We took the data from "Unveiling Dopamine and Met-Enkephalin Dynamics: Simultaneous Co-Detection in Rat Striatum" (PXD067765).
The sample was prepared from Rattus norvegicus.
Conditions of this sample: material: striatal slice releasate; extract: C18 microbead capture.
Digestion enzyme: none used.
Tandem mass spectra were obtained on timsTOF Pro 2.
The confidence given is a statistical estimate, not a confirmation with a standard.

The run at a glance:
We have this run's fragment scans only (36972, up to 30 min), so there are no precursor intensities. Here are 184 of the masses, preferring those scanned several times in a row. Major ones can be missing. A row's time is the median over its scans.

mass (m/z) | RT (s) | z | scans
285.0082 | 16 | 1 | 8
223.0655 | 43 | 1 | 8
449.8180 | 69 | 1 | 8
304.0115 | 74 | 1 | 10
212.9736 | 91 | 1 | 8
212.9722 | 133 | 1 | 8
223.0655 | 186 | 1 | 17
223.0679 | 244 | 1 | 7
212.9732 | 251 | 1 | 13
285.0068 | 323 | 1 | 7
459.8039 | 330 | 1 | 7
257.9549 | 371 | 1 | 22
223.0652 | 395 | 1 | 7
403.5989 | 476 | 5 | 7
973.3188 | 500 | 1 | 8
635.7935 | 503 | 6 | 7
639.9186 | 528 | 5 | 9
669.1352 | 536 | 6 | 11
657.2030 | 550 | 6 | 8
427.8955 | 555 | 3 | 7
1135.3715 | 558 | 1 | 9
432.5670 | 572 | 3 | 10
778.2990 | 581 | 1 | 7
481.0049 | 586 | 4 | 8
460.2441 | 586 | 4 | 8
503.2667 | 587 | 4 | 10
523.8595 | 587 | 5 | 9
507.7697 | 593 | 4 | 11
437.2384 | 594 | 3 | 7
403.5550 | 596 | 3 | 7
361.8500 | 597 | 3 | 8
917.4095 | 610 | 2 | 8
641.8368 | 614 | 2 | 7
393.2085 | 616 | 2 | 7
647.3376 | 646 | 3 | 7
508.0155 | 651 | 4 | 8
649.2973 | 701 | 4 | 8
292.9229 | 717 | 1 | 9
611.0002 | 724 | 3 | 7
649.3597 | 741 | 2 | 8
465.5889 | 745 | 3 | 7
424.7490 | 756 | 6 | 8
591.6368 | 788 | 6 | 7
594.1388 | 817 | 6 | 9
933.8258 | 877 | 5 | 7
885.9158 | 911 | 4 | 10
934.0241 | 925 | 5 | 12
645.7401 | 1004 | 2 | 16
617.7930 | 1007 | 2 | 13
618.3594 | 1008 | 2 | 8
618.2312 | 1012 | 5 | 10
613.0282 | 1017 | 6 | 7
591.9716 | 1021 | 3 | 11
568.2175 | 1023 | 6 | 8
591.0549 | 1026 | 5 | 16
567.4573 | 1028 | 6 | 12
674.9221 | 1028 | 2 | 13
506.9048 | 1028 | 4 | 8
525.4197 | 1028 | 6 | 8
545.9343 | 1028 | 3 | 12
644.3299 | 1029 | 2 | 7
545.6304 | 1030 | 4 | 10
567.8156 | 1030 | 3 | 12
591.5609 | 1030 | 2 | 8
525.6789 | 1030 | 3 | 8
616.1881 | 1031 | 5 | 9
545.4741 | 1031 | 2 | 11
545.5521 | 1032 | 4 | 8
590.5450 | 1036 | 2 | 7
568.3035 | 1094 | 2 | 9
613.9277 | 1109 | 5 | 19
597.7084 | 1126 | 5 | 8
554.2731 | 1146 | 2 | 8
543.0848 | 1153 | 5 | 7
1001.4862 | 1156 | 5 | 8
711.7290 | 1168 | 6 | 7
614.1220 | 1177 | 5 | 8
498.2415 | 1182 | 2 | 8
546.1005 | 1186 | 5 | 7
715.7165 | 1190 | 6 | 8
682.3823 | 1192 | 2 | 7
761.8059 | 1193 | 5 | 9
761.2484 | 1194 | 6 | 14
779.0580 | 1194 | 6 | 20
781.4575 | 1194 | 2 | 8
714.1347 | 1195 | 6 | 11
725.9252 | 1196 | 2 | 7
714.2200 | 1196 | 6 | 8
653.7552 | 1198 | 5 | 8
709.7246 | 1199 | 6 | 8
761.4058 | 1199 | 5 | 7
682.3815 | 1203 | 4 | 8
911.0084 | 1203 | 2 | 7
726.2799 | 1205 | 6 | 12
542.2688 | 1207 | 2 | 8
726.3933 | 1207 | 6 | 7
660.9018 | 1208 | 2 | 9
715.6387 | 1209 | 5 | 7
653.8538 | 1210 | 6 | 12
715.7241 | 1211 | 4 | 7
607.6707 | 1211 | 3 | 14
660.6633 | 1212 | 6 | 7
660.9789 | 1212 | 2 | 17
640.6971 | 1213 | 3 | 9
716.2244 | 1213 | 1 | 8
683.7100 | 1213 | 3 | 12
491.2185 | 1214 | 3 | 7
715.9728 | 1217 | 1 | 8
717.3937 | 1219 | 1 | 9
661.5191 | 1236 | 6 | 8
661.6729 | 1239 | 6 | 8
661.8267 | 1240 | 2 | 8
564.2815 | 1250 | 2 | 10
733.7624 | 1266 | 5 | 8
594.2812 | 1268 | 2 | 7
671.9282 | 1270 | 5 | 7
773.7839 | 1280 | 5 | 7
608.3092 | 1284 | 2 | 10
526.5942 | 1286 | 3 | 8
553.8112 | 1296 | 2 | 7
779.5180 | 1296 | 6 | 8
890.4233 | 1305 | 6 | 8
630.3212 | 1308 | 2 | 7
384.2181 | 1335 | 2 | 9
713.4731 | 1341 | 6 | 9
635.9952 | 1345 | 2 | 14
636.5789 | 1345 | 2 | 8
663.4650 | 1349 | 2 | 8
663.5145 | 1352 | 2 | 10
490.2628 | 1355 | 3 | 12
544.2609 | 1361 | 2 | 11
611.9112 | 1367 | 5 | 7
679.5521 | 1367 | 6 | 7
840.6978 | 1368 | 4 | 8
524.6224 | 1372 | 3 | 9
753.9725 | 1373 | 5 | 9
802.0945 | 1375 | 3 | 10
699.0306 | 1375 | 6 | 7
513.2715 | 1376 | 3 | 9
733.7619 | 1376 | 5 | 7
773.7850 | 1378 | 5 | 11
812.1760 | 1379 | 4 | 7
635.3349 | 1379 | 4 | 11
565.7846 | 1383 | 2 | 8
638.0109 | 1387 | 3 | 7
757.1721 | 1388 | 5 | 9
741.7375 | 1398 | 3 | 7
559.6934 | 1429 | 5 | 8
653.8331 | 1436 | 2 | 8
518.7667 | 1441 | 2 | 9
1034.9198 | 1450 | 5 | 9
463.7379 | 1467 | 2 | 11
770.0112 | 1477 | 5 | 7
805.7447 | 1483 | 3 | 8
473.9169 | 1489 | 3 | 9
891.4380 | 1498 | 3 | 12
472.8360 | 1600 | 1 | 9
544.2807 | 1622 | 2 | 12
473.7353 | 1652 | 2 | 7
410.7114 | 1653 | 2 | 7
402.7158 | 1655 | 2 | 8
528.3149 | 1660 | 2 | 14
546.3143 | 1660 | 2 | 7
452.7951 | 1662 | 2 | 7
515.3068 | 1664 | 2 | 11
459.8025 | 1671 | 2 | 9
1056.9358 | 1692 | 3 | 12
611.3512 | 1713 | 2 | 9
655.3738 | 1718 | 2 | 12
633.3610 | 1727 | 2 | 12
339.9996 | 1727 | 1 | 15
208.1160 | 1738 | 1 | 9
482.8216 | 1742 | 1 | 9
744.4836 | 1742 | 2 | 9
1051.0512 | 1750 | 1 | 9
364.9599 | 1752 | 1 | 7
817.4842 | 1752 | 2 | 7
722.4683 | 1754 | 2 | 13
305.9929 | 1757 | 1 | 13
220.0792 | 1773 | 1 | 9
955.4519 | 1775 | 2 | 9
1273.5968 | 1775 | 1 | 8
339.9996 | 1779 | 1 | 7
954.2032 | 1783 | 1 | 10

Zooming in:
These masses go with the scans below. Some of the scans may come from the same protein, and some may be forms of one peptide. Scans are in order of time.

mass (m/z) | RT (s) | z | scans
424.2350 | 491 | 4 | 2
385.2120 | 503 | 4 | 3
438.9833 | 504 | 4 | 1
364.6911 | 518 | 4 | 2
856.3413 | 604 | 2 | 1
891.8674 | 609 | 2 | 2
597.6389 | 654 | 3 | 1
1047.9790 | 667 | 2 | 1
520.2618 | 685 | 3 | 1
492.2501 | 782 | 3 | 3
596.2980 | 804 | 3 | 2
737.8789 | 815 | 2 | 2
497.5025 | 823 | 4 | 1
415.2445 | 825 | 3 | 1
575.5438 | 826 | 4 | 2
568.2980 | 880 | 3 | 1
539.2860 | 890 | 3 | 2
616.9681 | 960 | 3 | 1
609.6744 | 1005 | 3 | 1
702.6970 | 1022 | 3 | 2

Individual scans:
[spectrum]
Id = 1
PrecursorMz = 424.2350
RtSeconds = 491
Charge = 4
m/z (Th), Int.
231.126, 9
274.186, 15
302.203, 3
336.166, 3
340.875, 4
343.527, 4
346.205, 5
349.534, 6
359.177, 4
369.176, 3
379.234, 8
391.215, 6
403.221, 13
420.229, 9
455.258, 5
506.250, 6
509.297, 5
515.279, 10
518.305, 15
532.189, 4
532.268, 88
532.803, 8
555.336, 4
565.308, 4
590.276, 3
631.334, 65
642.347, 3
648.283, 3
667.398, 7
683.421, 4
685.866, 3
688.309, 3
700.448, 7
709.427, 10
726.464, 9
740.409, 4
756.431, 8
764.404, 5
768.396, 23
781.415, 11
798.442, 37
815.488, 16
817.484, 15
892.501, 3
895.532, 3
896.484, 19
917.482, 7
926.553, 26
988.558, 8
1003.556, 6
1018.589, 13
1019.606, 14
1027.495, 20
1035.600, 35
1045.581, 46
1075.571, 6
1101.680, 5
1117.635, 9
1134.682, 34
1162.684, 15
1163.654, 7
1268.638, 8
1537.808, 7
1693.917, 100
Best candidate: RLREKDKHVEEVR (secure)
Source protein: Stathmin (Stmn1, P13668)
Fragment matches: 274.186 (y2), 391.215 (b6-NH3++), 403.221 (y3), 455.258 (b7-NH3++), 506.250 (y8++), 532.268 (y4), 555.336 (b4), 565.308 (parent+++), 631.334 (y5), 683.421 (b5), 768.396 (y6), 781.415 (b6-NH3), 798.442 (b6), 896.484 (y7), 926.553 (b7), 1045.581 (b8-H2O), 1134.682 (a9), 1162.684 (b9), 1268.638 (y10), 1537.808 (y12), 1693.917 (parent)

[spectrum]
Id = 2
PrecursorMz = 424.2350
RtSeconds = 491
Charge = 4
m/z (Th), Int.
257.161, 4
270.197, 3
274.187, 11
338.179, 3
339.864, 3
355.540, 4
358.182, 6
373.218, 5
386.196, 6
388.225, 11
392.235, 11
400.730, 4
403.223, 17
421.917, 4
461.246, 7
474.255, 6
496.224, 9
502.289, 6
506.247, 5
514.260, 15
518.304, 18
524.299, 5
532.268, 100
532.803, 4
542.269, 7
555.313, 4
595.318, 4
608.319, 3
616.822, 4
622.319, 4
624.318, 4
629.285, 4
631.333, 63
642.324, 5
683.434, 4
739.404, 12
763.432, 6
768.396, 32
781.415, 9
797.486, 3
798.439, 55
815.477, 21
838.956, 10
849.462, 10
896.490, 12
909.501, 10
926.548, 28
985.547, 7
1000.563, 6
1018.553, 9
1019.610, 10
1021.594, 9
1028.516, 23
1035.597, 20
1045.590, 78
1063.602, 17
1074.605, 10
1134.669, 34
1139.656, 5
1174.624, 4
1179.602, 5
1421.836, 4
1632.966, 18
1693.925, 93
Same precursor as scan 1 and at about the same time. Shared peaks include scan 1's b7, y2, y3, y4, y5, y6, y7 and y8++.
Best candidate: RLREKDKHVEEVR (secure)
Source protein: Stathmin (Stmn1, P13668)
Fragment matches: 257.161 (y2-NH3), 270.197 (b2), 274.187 (y2), 386.196 (y3-NH3), 388.225 (b9+++), 403.223 (y3), 474.255 (b11+++), 506.247 (y8++), 514.260 (y4-H2O), 532.268 (y4), 555.313 (b4), 631.333 (y5), 683.434 (b5), 768.396 (y6), 781.415 (b6-NH3), 798.439 (b6), 896.490 (y7), 909.501 (b7-NH3), 926.548 (b7), 1035.597 (a8), 1045.590 (b8-H2O), 1063.602 (b8), 1139.656 (y9), 1693.925 (parent)

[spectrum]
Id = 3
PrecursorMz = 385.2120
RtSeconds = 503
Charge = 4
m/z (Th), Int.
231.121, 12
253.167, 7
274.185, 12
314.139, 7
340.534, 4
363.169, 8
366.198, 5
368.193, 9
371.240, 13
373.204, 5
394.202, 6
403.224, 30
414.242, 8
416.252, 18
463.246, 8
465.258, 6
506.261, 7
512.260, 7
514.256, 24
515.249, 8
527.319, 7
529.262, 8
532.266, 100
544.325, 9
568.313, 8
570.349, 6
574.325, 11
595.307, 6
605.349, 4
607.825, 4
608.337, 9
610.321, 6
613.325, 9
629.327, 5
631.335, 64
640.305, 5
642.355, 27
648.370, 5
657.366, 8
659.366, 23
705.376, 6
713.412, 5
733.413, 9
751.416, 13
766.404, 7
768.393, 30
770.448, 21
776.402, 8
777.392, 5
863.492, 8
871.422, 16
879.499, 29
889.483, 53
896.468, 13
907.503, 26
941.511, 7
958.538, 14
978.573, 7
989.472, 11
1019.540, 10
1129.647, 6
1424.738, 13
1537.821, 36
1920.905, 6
Compared with scan 1, the neutral mass is about 156.09 Da lighter. The peaks in common include scan 1's y2, y3, y4, y5, y6, y7 and y8++. Shifted by that mass: scan 1's b5 to 527.319 (b4 here), b6 to 642.355 (b5 here), b7 to 770.448 (b6 here).
Best candidate: LREKDKHVEEVR (secure)
Source protein: Stathmin (Stmn1, P13668)
Fragment matches: 253.167 (b2-NH3), 274.185 (y2), 371.240 (a3), 403.224 (y3), 414.242 (internal-REK), 506.261 (y8++), 514.256 (y4-H2O), 515.249 (y4-NH3), 527.319 (b4), 529.262 (internal-REKD), 532.266 (y4), 568.313 (b9++), 613.325 (y5-H2O), 631.335 (y5), 642.355 (b5), 768.393 (y6), 770.448 (b6), 879.499 (a7), 889.483 (b7-H2O), 896.468 (y7), 907.503 (b7), 1424.738 (y11), 1537.821 (parent)

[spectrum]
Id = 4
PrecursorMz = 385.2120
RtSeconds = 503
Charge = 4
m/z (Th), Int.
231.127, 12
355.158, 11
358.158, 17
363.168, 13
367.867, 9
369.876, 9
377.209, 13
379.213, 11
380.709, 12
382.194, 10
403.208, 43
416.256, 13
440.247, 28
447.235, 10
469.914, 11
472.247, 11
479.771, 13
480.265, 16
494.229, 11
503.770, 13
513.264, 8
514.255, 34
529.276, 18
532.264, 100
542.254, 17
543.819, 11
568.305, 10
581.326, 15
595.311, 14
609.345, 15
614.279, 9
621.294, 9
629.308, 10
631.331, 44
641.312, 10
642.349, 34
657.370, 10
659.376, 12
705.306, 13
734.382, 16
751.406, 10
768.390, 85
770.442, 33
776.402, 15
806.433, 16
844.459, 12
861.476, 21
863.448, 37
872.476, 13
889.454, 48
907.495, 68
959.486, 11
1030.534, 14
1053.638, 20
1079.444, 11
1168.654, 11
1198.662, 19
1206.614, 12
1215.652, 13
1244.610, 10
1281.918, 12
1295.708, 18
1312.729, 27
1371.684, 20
The same precursor as scan 3 and at about the same time. Recurring here: that scan's b5, b6, b7, b9++, y4, y5 and y6.
Best candidate: LREKDKHVEEVR (probable)
Source protein: Stathmin (Stmn1, P13668)
Fragment matches: 358.158 (internal-VEE), 377.209 (b6-NH3++), 380.709 (parent-H2O++++), 514.255 (y4-H2O), 532.264 (y4), 568.305 (b9++), 631.331 (y5), 642.349 (b5), 768.390 (y6), 770.442 (b6), 907.495 (b7)

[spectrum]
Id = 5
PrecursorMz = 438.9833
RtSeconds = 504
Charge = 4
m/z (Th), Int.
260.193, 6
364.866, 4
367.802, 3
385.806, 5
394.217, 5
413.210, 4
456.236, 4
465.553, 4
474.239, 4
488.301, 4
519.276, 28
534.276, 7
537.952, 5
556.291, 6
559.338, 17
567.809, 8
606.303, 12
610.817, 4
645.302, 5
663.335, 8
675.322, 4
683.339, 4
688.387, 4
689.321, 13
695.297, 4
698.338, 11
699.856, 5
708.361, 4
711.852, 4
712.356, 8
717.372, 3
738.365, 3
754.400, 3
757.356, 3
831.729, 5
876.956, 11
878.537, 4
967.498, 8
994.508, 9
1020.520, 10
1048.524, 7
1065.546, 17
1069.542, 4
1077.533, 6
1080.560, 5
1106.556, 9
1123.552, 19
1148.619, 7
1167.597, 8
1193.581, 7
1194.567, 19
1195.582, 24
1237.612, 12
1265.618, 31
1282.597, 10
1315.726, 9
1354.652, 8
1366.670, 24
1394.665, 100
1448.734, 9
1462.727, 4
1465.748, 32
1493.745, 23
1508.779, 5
Best candidate: AAEERRKSHEAEVLK (probable)
Source protein: Stathmin (Stmn1, P13668)
Fragment matches: 260.193 (y2), 413.210 (y7++), 456.236 (b8-NH3++), 465.553 (b12+++), 488.301 (y4), 559.338 (y5), 688.387 (y6), 689.321 (b12-NH3++), 738.365 (b13-H2O++), 876.956 (parent++), 1048.524 (b9-NH3), 1065.546 (b9), 1194.567 (b10), 1195.582 (b10 13C), 1237.612 (a11), 1265.618 (b11), 1366.670 (a12), 1394.665 (b12), 1465.748 (a13), 1493.745 (b13)

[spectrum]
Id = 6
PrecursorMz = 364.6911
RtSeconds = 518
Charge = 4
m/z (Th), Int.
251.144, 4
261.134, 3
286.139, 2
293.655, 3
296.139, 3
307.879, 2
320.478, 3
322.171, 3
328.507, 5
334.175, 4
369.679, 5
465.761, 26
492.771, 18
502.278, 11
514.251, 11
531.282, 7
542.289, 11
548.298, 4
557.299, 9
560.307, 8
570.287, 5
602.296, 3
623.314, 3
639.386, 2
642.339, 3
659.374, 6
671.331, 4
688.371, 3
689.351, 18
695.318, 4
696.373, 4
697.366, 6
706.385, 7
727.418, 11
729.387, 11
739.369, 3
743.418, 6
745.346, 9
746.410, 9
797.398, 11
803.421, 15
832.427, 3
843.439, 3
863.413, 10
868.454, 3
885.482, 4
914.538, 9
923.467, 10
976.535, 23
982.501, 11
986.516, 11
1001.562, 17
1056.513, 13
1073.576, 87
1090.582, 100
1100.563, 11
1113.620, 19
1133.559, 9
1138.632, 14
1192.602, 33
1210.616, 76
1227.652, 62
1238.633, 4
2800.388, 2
Best candidate: DIHSTRSKERLN (secure)
Source protein: Neuronal membrane glycoprotein M6-a (Gpm6a, Q812E9)
Fragment matches: 251.144 (internal-IH), 502.278 (y8++), 514.251 (y4-NH3), 531.282 (y4), 642.339 (y5-NH3), 659.374 (y5), 729.387 (y6-NH3), 746.410 (y6), 797.398 (b7), 885.482 (y7-NH3), 986.516 (y8-NH3), 1073.576 (y9-NH3), 1090.582 (y9), 1192.602 (b10-H2O), 1210.616 (b10), 1227.652 (y10)

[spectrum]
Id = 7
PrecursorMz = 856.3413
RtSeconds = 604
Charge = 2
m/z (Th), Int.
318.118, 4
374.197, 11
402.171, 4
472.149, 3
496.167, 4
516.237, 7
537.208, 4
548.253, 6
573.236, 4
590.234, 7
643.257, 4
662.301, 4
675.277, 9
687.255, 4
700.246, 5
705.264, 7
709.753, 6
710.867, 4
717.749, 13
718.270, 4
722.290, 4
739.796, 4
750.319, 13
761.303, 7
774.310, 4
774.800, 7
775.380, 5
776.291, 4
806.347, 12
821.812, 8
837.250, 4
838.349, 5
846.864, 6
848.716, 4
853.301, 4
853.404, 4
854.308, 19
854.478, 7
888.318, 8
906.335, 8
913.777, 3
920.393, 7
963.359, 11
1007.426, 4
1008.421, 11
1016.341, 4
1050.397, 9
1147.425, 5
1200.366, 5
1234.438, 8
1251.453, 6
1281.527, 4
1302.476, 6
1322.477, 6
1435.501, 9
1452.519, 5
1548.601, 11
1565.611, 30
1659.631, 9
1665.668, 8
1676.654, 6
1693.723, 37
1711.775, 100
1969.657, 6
Best candidate: SETNGTDSNGSNSSNIQ (secure)
Source protein: Protein phosphatase 3 catalytic subunit alpha (Ppp3ca, P63329)
Fragment matches: 318.118 (b3), 374.197 (y3), 472.149 (b5-NH3), 548.253 (y5), 590.234 (b6), 662.301 (y6), 687.255 (b7-H2O), 705.264 (b7), 806.347 (y8), 888.318 (b9-H2O), 906.335 (b9), 920.393 (y9), 963.359 (b10), 1007.426 (y10), 1050.397 (b11), 1147.425 (b12-NH3), 1234.438 (b13-NH3), 1251.453 (b13), 1435.501 (b15-NH3), 1452.519 (b15), 1548.601 (b16-NH3), 1565.611 (b16)

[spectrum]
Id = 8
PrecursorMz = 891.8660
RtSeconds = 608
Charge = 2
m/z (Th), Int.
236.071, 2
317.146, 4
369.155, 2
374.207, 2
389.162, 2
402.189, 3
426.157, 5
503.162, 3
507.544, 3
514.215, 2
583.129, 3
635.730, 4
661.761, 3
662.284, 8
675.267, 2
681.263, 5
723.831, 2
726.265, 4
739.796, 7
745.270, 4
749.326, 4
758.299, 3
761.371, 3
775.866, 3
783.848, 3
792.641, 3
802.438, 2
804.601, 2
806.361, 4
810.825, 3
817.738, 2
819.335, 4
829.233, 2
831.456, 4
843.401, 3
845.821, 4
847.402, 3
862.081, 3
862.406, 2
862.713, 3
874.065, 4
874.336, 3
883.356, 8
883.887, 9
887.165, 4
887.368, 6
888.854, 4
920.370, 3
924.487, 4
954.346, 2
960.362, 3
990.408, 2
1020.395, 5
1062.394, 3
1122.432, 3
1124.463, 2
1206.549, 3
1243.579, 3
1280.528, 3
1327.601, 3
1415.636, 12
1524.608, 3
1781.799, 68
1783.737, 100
Against scan 7, this peptide measures about 71.05 Da heavier. Shared peaks include scan 7's y3 and y8. Shifted by that mass: that scan's b3 to 389.162 (b4 here).
Best candidate: ASETNGTDSNGSNSSNIQ (probable)
Source protein: Protein phosphatase 3 catalytic subunit alpha (Ppp3ca, P63329)
Fragment matches: 374.207 (y3), 389.162 (b4), 662.284 (y6), 749.326 (y7), 758.299 (b8-H2O), 806.361 (y8), 883.356 (parent-NH3++), 920.370 (y9), 960.362 (b10-NH3), 990.408 (y10-NH3), 1122.432 (y11), 1280.528 (y13)

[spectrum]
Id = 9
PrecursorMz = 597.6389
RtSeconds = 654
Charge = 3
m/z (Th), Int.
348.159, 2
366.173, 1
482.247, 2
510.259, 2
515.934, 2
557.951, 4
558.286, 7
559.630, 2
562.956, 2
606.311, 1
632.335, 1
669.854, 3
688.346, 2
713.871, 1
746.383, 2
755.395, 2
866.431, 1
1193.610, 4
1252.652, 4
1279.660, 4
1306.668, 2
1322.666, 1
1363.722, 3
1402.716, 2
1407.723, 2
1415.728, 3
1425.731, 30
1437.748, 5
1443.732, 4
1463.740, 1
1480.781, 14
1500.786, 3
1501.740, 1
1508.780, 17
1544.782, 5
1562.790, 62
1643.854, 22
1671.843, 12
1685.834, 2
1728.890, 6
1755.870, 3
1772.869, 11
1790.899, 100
Against scan 6, this peptide measures about 335.16 Da heavier. Moved by the same mass, divided by the ion's charge: that scan's y4 to 866.431 (y7 here), y8++ to 669.854 (y11++ here), y9 to 1425.731 (y12 here), y10 to 1562.790 (y13 here).
Best candidate: DIHSTRSKERLNAYT (secure)
Source protein: Neuronal membrane glycoprotein M6-a (Gpm6a, Q812E9)
Fragment matches: 366.173 (b3), 482.247 (internal-HSTR), 669.854 (y11++), 746.383 (b13-NH3++), 866.431 (y7), 1306.668 (b11-NH3), 1407.723 (y12-H2O), 1425.731 (y12), 1437.748 (b12), 1480.781 (a13), 1508.780 (b13), 1544.782 (y13-H2O), 1562.790 (y13), 1643.854 (a14), 1671.843 (b14), 1790.899 (parent)

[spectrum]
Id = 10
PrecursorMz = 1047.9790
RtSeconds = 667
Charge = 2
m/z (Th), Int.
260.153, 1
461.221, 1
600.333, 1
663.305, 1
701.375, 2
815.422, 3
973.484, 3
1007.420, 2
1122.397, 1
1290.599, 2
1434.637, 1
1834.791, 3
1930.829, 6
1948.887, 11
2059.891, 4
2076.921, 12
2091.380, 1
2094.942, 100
Best candidate: KALASETNGTDSNGSNSSNIQ (probable)
Source protein: Protein phosphatase 3 catalytic subunit alpha (Ppp3ca, P63329)
Fragment matches: 260.153 (y2), 461.221 (y4), 600.333 (b6), 701.375 (b7), 815.422 (b8), 973.484 (b10), 1007.420 (y10), 1930.829 (b20-H2O), 1948.887 (b20), 2094.942 (parent)

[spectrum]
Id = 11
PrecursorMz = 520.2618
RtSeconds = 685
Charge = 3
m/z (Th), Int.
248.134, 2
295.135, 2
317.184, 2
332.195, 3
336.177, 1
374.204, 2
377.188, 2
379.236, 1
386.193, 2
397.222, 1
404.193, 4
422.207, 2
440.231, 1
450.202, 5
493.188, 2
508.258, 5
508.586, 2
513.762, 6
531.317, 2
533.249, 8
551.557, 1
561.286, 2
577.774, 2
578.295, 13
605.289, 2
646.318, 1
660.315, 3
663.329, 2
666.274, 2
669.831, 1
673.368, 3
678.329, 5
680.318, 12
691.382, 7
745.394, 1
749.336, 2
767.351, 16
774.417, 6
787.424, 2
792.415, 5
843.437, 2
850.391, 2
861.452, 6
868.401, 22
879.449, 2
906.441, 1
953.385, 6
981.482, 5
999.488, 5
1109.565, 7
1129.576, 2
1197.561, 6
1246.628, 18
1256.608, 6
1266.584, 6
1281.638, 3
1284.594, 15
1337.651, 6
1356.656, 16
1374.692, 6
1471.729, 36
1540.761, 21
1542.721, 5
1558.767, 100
Best candidate: SPQHKITSFEEAKG (secure)
Source protein: Protein phosphatase 3 catalytic subunit alpha (Ppp3ca, P63329)
Fragment matches: 295.135 (b3-H2O), 379.236 (internal-HKI), 386.193 (y4-H2O), 422.207 (a4), 440.231 (b8++), 450.202 (b4), 493.188 (internal-SFEE), 513.762 (b9++), 533.249 (y5), 561.286 (b5-NH3), 578.295 (b5), 669.831 (b12-NH3++), 673.368 (b6-H2O), 678.329 (b12++), 680.318 (y6), 691.382 (b6), 749.336 (y7-H2O), 767.351 (y7), 774.417 (b7-H2O), 792.415 (b7), 850.391 (y8-H2O), 861.452 (b8-H2O), 868.401 (y8), 879.449 (b8), 981.482 (y9), 1109.565 (y10), 1246.628 (y11), 1256.608 (a11), 1266.584 (b11-H2O), 1284.594 (b11), 1337.651 (b12-H2O), 1356.656 (y12-H2O), 1374.692 (y12), 1471.729 (y13), 1558.767 (parent)

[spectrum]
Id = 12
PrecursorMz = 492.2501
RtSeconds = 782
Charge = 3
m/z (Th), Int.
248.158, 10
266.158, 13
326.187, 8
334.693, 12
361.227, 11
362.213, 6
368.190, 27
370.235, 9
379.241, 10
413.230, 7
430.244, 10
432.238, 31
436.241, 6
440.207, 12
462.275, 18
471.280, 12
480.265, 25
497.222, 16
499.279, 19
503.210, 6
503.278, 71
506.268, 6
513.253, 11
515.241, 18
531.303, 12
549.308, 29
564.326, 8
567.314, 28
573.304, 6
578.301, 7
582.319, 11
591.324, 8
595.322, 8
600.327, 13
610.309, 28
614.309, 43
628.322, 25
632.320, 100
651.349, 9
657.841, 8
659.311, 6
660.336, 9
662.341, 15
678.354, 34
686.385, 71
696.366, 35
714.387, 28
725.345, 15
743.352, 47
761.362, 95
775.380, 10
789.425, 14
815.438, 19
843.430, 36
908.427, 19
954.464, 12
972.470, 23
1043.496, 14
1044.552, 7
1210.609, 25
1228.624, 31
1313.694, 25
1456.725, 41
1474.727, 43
Best candidate: HKITSFEEAKGLD (secure)
Source protein: Protein phosphatase 3 catalytic subunit alpha (Ppp3ca, P63329)
Fragment matches: 266.158 (b2), 361.227 (b3-H2O), 362.213 (b3-NH3), 379.241 (b3), 432.238 (y4), 462.275 (b4-H2O), 503.278 (y5), 513.253 (b9-H2O++), 549.308 (b5-H2O), 567.314 (b5), 614.309 (y6-H2O), 632.320 (y6), 660.336 (y12-H2O++), 686.385 (a6), 714.387 (b6), 743.352 (y7-H2O), 761.362 (y7), 815.438 (a7), 843.430 (b7), 908.427 (y8), 954.464 (b8-H2O), 972.470 (b8), 1043.496 (b9), 1210.609 (b11-H2O), 1228.624 (b11), 1474.727 (parent)

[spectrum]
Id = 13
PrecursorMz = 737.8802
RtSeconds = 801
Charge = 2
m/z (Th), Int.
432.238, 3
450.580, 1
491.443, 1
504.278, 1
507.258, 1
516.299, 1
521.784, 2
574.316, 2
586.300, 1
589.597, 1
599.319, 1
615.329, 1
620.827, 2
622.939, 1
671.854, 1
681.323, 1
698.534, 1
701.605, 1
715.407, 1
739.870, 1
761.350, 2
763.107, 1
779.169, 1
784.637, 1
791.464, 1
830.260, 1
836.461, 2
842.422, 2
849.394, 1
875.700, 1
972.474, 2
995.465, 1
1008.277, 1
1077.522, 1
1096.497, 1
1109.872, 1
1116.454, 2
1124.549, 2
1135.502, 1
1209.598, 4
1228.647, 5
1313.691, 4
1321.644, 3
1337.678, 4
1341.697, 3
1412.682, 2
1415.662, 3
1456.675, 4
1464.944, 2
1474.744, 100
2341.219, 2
The same neutral mass as scan 12, at another charge and at about the same time. The peaks in common include that scan's b8, b11, y4 and y7.
Best candidate: HKITSFEEAKGLD (probable)
Source protein: Protein phosphatase 3 catalytic subunit alpha (Ppp3ca, P63329)
Fragment matches: 432.238 (y4), 586.300 (b10++), 761.350 (y7), 972.474 (b8), 995.465 (y9), 1096.497 (y10), 1209.598 (y11), 1228.647 (b11), 1313.691 (a12), 1337.678 (y12), 1341.697 (b12), 1474.744 (parent)

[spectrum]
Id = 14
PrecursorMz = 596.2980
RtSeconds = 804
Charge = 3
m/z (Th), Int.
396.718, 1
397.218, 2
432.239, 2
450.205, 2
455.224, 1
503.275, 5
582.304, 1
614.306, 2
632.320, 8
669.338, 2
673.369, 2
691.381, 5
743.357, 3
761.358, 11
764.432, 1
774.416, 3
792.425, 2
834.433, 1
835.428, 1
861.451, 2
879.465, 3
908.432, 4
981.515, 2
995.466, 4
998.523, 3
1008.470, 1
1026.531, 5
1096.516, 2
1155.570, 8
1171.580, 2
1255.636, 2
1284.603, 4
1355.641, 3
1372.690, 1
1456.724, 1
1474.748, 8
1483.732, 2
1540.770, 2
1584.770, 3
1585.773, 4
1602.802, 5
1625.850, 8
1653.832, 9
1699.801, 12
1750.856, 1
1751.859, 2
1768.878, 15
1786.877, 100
Compared with scan 11, the neutral mass is about 228.11 Da heavier. The peaks in common include scan 11's b4, b6, b7, b8 and b11. Moved by the same mass: scan 11's y5 to 761.358 (y7 here), y6 to 908.432 (y8 here), y7 to 995.466 (y9 here), y8 to 1096.516 (y10 here), y11 to 1474.748 (y13 here).
Best candidate: SPQHKITSFEEAKGLD (secure)
Source protein: Protein phosphatase 3 catalytic subunit alpha (Ppp3ca, P63329)
Fragment matches: 396.718 (b7++), 432.239 (y4), 450.205 (b4), 503.275 (y5), 614.306 (y6-H2O), 632.320 (y6), 669.338 (y12++), 673.369 (b6-H2O), 691.381 (b6), 743.357 (y7-H2O), 761.358 (y7), 764.432 (a7), 774.416 (b7-H2O), 792.425 (b7), 861.451 (b8-H2O), 879.465 (b8), 908.432 (y8), 995.466 (y9), 998.523 (a9), 1026.531 (b9), 1096.516 (y10), 1155.570 (b10), 1284.603 (b11), 1355.641 (b12), 1456.724 (y13-H2O), 1474.748 (y13), 1483.732 (b13), 1540.770 (b14), 1584.770 (y14-H2O), 1585.773 (y14-NH3), 1602.802 (y14), 1625.850 (a15), 1653.832 (b15), 1699.801 (y15), 1786.877 (parent)

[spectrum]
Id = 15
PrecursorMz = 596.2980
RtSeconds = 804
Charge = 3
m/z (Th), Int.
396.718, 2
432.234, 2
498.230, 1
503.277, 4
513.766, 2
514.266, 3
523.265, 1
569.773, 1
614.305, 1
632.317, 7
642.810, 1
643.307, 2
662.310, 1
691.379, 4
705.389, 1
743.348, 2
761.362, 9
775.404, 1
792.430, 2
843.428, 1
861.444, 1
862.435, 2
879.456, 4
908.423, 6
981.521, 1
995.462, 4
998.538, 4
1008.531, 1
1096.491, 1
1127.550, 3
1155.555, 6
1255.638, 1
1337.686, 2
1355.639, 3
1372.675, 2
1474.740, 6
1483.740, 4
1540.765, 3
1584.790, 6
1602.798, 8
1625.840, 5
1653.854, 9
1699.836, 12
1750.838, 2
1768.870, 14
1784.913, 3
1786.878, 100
The same precursor as scan 14 and at about the same time. Shared peaks include scan 14's y5, y6, y7, y8, y9, y13, y14 and y15.
Best candidate: SPQHKITSFEEAKGLD (secure)
Source protein: Protein phosphatase 3 catalytic subunit alpha (Ppp3ca, P63329)
Fragment matches: 396.718 (b7++), 432.234 (y4), 498.230 (y9++), 503.277 (y5), 513.766 (b9++), 569.773 (b10-NH3++), 614.305 (y6-H2O), 632.317 (y6), 642.810 (b11++), 691.379 (b6), 705.389 (internal-PQHKIT), 743.348 (y7-H2O), 761.362 (y7), 775.404 (b7-NH3), 792.430 (b7), 861.444 (b8-H2O), 862.435 (b8-NH3), 879.456 (b8), 908.423 (y8), 995.462 (y9), 1008.531 (b9-H2O), 1096.491 (y10), 1155.555 (b10), 1337.686 (y12), 1355.639 (b12), 1474.740 (y13), 1483.740 (b13), 1540.765 (b14), 1584.790 (y14-H2O), 1602.798 (y14), 1625.840 (a15), 1653.854 (b15), 1699.836 (y15), 1786.878 (parent)

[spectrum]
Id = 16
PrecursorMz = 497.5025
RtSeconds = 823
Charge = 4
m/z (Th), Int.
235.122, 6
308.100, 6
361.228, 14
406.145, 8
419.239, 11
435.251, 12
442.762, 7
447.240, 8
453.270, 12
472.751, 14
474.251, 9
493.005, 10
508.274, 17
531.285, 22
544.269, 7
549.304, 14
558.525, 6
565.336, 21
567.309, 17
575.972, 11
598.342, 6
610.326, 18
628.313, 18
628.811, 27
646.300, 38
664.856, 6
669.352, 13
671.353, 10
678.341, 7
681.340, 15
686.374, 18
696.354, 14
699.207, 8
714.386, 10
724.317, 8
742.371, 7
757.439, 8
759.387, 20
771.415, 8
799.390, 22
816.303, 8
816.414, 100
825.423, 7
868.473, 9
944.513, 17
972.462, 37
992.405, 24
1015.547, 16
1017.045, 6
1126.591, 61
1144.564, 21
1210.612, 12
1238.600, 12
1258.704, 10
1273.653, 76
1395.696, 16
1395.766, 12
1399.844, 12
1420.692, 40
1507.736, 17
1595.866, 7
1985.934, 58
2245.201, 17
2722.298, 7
Against scan 12, the neutral mass is about 512.25 Da heavier. Recurring here: scan 12's b5, b6 and b8. Shifted by that mass: scan 12's y5 to 1015.547 (y9 here), y6 to 1144.564 (y10 here), y8 to 1420.692 (y12 here).
Best candidate: HKITSFEEAKGLDRINE (secure)
Source protein: Protein phosphatase 3 catalytic subunit alpha (Ppp3ca, P63329)
Fragment matches: 361.228 (b3-H2O), 472.751 (y8++), 474.251 (y12+++), 493.005 (parent-H2O++++), 508.274 (y9++), 531.285 (y4), 549.304 (b5-H2O), 567.309 (b5), 575.972 (b15+++), 628.313 (y5-H2O), 628.811 (y11-NH3++), 646.300 (y5), 671.353 (b12++), 696.354 (b6-H2O), 714.386 (b6), 742.371 (y6-NH3), 759.387 (y6), 799.390 (y7-NH3), 816.414 (y7), 825.423 (b7-H2O), 944.513 (y8), 972.462 (b8), 1015.547 (y9), 1126.591 (y10-H2O), 1144.564 (y10), 1210.612 (b11-H2O), 1273.653 (y11), 1420.692 (y12), 1507.736 (y13)

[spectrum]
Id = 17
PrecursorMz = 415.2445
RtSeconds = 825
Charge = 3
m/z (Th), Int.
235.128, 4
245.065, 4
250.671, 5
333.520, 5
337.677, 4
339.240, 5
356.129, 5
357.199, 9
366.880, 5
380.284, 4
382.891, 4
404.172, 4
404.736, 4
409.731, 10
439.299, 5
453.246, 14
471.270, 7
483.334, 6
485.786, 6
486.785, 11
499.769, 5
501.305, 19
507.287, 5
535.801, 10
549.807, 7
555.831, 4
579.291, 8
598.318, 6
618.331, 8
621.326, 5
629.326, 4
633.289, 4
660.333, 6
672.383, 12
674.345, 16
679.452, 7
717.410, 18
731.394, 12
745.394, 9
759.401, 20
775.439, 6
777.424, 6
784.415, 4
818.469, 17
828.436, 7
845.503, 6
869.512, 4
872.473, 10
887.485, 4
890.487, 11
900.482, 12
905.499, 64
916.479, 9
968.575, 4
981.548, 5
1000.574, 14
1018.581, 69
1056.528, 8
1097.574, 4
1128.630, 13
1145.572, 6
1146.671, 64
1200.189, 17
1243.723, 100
Best candidate: PKLSTTDRVVK (probable)
Source protein: Protein phosphatase 3 catalytic subunit alpha (Ppp3ca, P63329)
Fragment matches: 339.240 (b3), 382.891 (y10+++), 409.731 (y7++), 453.246 (y8++), 483.334 (y4-H2O), 499.769 (b9++), 717.410 (y6), 818.469 (y7), 887.485 (y8-H2O), 905.499 (y8), 981.548 (b9-NH3), 1000.574 (y9-H2O), 1018.581 (y9), 1128.630 (y10-H2O), 1146.671 (y10), 1243.723 (parent)

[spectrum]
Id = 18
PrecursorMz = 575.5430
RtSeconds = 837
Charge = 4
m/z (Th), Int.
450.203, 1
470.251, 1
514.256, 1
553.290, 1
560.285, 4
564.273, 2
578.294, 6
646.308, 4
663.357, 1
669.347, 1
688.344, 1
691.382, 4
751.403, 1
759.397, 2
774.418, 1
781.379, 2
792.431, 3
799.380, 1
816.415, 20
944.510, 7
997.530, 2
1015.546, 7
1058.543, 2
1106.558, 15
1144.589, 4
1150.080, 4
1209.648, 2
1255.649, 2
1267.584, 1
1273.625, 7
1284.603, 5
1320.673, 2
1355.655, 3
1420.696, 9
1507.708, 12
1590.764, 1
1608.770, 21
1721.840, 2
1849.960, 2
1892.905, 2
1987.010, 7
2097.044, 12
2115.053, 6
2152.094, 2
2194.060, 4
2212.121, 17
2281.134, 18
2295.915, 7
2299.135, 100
Relative to scan 16, this peptide measures about 312.16 Da heavier. Recurring here: that scan's y6, y7, y8, y9, y10, y11, y12 and y13. Moved by the same mass: scan 16's b8 to 1284.603 (b11 here).
Best candidate: SPQHKITSFEEAKGLDRINE (secure)
Source protein: Protein phosphatase 3 catalytic subunit alpha (Ppp3ca, P63329)
Fragment matches: 450.203 (b4), 514.256 (b14+++), 560.285 (b5-H2O), 564.273 (y10-NH3++), 578.294 (b5), 646.308 (y5), 691.382 (b6), 759.397 (y6), 774.418 (b7-H2O), 792.431 (b7), 799.380 (y7-NH3), 816.415 (y7), 944.510 (y8), 997.530 (y9-H2O), 1015.546 (y9), 1106.558 (y19++), 1144.589 (y10), 1150.080 (parent++), 1267.584 (b11-NH3), 1273.625 (y11), 1284.603 (b11), 1355.655 (b12), 1420.696 (y12), 1507.708 (y13), 1590.764 (y14-H2O), 1608.770 (y14), 1721.840 (y15), 1849.960 (y16), 1987.010 (y17), 2097.044 (y18-H2O), 2115.053 (y18), 2152.094 (b19), 2212.121 (y19), 2299.135 (parent)

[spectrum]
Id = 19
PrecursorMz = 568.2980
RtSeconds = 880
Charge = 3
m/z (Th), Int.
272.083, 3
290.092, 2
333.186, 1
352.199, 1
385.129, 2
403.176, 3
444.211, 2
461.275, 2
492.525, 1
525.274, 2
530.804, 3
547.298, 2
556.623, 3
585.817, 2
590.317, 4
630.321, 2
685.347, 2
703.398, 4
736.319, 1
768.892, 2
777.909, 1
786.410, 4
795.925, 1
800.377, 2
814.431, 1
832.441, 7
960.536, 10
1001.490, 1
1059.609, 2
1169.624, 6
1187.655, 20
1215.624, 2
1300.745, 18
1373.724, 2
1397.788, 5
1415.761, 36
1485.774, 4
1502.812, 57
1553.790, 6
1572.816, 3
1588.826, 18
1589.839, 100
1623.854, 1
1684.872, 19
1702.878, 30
Best candidate: (ac)-ASSDIQVKELEKRAS (secure)
Source protein: Stathmin (Stmn1, P13668)
Fragment matches: 272.083 (internal-SSD-H2O), 290.092 (internal-SSD), 333.186 (y3), 352.199 (y6++), 385.129 (b4-H2O), 403.176 (internal-SSDI), 461.275 (y4), 585.817 (y10-NH3++), 590.317 (y5), 703.398 (y6), 786.410 (y14-H2O++), 814.431 (y7-H2O), 832.441 (y7), 960.536 (y8), 1059.609 (y9), 1169.624 (y10-H2O), 1187.655 (y10), 1300.745 (y11), 1415.761 (y12), 1485.774 (y13-NH3), 1502.812 (y13), 1572.816 (y14-NH3), 1589.839 (y14), 1702.878 (parent)

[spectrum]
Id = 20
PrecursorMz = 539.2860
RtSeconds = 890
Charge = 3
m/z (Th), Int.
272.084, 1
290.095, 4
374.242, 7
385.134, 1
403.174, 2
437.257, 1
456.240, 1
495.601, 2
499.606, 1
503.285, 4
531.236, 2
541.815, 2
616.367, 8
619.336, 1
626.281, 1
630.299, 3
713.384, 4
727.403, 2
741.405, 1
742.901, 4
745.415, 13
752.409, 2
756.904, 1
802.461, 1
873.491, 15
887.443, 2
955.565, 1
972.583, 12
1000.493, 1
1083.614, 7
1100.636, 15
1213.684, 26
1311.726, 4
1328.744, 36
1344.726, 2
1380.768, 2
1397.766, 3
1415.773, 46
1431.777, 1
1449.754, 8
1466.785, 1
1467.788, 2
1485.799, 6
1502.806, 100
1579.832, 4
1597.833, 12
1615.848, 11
Against scan 19, this peptide measures about 87.04 Da lighter. Shifted by that mass: that scan's y4 to 374.242 (y3 here), y5 to 503.285 (y4 here), y6 to 616.367 (y5 here), y7 to 745.415 (y6 here), y8 to 873.491 (y7 here).
Best candidate: (ac)-ASSDIQVKELEKRA (secure)
Source protein: Stathmin (Stmn1, P13668)
Fragment matches: 272.084 (internal-SSD-H2O), 290.095 (internal-SSD), 374.242 (y3), 385.134 (b4-H2O), 403.174 (internal-SSDI), 437.257 (y7++), 456.240 (internal-DIQV), 503.285 (y4), 541.815 (y9-H2O++), 616.367 (y5), 626.281 (b6-H2O), 727.403 (y6-H2O), 742.901 (y13-H2O++), 745.415 (y6), 873.491 (y7), 955.565 (y8-NH3), 972.583 (y8), 1000.493 (b9), 1083.614 (y9-NH3), 1100.636 (y9), 1213.684 (y10), 1311.726 (y11-NH3), 1328.744 (y11), 1397.766 (y12-H2O), 1415.773 (y12), 1485.799 (y13-NH3), 1502.806 (y13), 1615.848 (parent)

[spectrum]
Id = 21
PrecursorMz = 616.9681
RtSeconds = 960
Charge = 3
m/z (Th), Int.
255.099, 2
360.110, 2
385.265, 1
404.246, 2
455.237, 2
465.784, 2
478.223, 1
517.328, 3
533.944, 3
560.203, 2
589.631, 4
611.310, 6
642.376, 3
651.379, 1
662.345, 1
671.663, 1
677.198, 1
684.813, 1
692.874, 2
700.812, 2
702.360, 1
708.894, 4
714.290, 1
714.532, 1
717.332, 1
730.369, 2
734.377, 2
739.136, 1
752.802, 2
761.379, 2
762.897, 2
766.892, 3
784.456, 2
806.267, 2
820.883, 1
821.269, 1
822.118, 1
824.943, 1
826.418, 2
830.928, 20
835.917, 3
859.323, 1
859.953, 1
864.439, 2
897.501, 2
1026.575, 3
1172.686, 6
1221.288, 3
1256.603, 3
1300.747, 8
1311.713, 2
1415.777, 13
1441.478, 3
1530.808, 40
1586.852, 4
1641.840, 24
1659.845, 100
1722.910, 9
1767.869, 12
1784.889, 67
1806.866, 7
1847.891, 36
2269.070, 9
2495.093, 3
Best candidate: (ac)-M(ox)EDDQELERKISGLK (secure)
Source protein: DNA-directed RNA polymerases I and III subunit RPAC2 (Polr1d, A0A8I6AK96)
Fragment matches: 255.099 (b2-CH4SO), 404.246 (y4), 465.784 (y8++), 517.328 (y5), 642.376 (y11-NH3++), 677.198 (b5), 1172.686 (y10), 1300.747 (y11), 1415.777 (y12), 1530.808 (y13), 1641.840 (y14-H2O), 1659.845 (y14)

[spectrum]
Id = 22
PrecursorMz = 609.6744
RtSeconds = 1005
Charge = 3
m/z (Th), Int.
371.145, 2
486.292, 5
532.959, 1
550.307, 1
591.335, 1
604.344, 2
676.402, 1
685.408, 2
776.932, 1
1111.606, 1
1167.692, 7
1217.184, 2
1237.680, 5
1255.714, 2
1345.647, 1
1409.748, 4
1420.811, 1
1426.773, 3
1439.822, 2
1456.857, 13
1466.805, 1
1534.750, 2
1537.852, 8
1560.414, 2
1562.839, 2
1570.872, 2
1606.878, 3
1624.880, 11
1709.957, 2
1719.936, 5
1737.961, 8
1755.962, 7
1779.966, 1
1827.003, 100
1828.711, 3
Best candidate: APSDPRLRQFLQKSLA (probable)
Source protein: Somatostatin (Sst, P60042)
Fragment matches: 371.145 (b4), 1409.748 (b12), 1439.822 (y12-NH3), 1456.857 (y12), 1537.852 (b13), 1606.878 (b14-H2O), 1624.880 (b14), 1709.957 (a15), 1719.936 (b15-H2O), 1737.961 (b15), 1755.962 (y15), 1827.003 (parent)

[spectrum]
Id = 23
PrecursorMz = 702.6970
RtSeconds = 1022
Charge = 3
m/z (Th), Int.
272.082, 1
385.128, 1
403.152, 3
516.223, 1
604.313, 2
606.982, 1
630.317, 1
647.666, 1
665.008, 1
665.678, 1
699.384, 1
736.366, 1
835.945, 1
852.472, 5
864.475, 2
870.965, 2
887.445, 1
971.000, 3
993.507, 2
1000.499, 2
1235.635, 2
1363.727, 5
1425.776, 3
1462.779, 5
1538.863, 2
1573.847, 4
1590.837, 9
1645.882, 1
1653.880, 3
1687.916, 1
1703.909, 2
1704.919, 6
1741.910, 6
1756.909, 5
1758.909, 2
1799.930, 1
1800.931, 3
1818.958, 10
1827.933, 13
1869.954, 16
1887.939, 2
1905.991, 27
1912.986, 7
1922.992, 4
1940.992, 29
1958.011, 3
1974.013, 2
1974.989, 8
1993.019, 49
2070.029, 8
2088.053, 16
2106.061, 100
Compared with scan 19, this peptide measures about 403.20 Da heavier. Shifted by that mass: that scan's y3 to 736.366 (y7 here), y4 to 864.475 (y8 here), y5 to 993.507 (y9 here), y7 to 1235.635 (y11 here), y8 to 1363.727 (y12 here).
Best candidate: (ac)-ASSDIQVKELEKRASGQAF (secure)
Source protein: Stathmin (Stmn1, P13668)
Fragment matches: 385.128 (b4-H2O), 403.152 (b4), 516.223 (b5), 665.008 (y18+++), 736.366 (y7), 852.472 (y15++), 864.475 (y8), 971.000 (b18++), 993.507 (y9), 1000.499 (b9), 1235.635 (y11), 1363.727 (y12), 1462.779 (y13), 1573.847 (y14-NH3), 1590.837 (y14), 1703.909 (y15), 1741.910 (b16), 1800.931 (y16-H2O), 1818.958 (y16), 1869.954 (b17), 1887.939 (y17-H2O), 1905.991 (y17), 1912.986 (a18), 1922.992 (b18-H2O), 1940.992 (b18), 1974.989 (y18-H2O), 1993.019 (y18), 2106.061 (parent)

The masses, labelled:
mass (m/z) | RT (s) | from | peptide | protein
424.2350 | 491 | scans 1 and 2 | RLREKDKHVEEVR | Stmn1
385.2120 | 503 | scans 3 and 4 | LREKDKHVEEVR | Stmn1
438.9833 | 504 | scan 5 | AAEERRKSHEAEVLK | Stmn1
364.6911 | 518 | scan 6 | DIHSTRSKERLN | Gpm6a
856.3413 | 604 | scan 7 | SETNGTDSNGSNSSNIQ | Ppp3ca
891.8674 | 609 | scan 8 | ASETNGTDSNGSNSSNIQ | Ppp3ca
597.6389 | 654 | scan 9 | DIHSTRSKERLNAYT | Gpm6a
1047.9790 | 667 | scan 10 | KALASETNGTDSNGSNSSNIQ | Ppp3ca
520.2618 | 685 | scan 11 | SPQHKITSFEEAKG | Ppp3ca
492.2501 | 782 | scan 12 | HKITSFEEAKGLD | Ppp3ca
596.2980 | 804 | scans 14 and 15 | SPQHKITSFEEAKGLD | Ppp3ca
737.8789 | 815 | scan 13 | HKITSFEEAKGLD | Ppp3ca
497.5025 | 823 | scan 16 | HKITSFEEAKGLDRINE | Ppp3ca
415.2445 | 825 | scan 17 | PKLSTTDRVVK | Ppp3ca
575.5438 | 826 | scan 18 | SPQHKITSFEEAKGLDRINE | Ppp3ca
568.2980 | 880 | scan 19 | (ac)-ASSDIQVKELEKRAS | Stmn1
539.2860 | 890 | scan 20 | (ac)-ASSDIQVKELEKRA | Stmn1
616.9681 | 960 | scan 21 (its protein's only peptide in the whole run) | (ac)-M(ox)EDDQELERKISGLK | Polr1d (rests on one peptide)
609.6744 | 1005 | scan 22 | APSDPRLRQFLQKSLA | Sst
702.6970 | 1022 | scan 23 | (ac)-ASSDIQVKELEKRASGQAF | Stmn1

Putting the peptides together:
- Scans 1, 2, 3, 4, 5, 19, 20 and 23: 6 peptides of Stathmin (Stmn1, P13668). These scans cover residues 2-20, 56-70 and 122-134 of its 149 residues.
- Scans 6 and 9: 2 peptides of Neuronal membrane glycoprotein M6-a (Gpm6a, Q812E9). These scans cover residues 264-278 of its 278 residues.
- Scans 7, 8, 10, 11, 12, 13, 14, 15, 16, 17 and 18: 9 peptides of Protein phosphatase 3 catalytic subunit alpha (Ppp3ca, P63329). These scans cover residues 9-19, 462-481 and 501-521 of its 521 residues.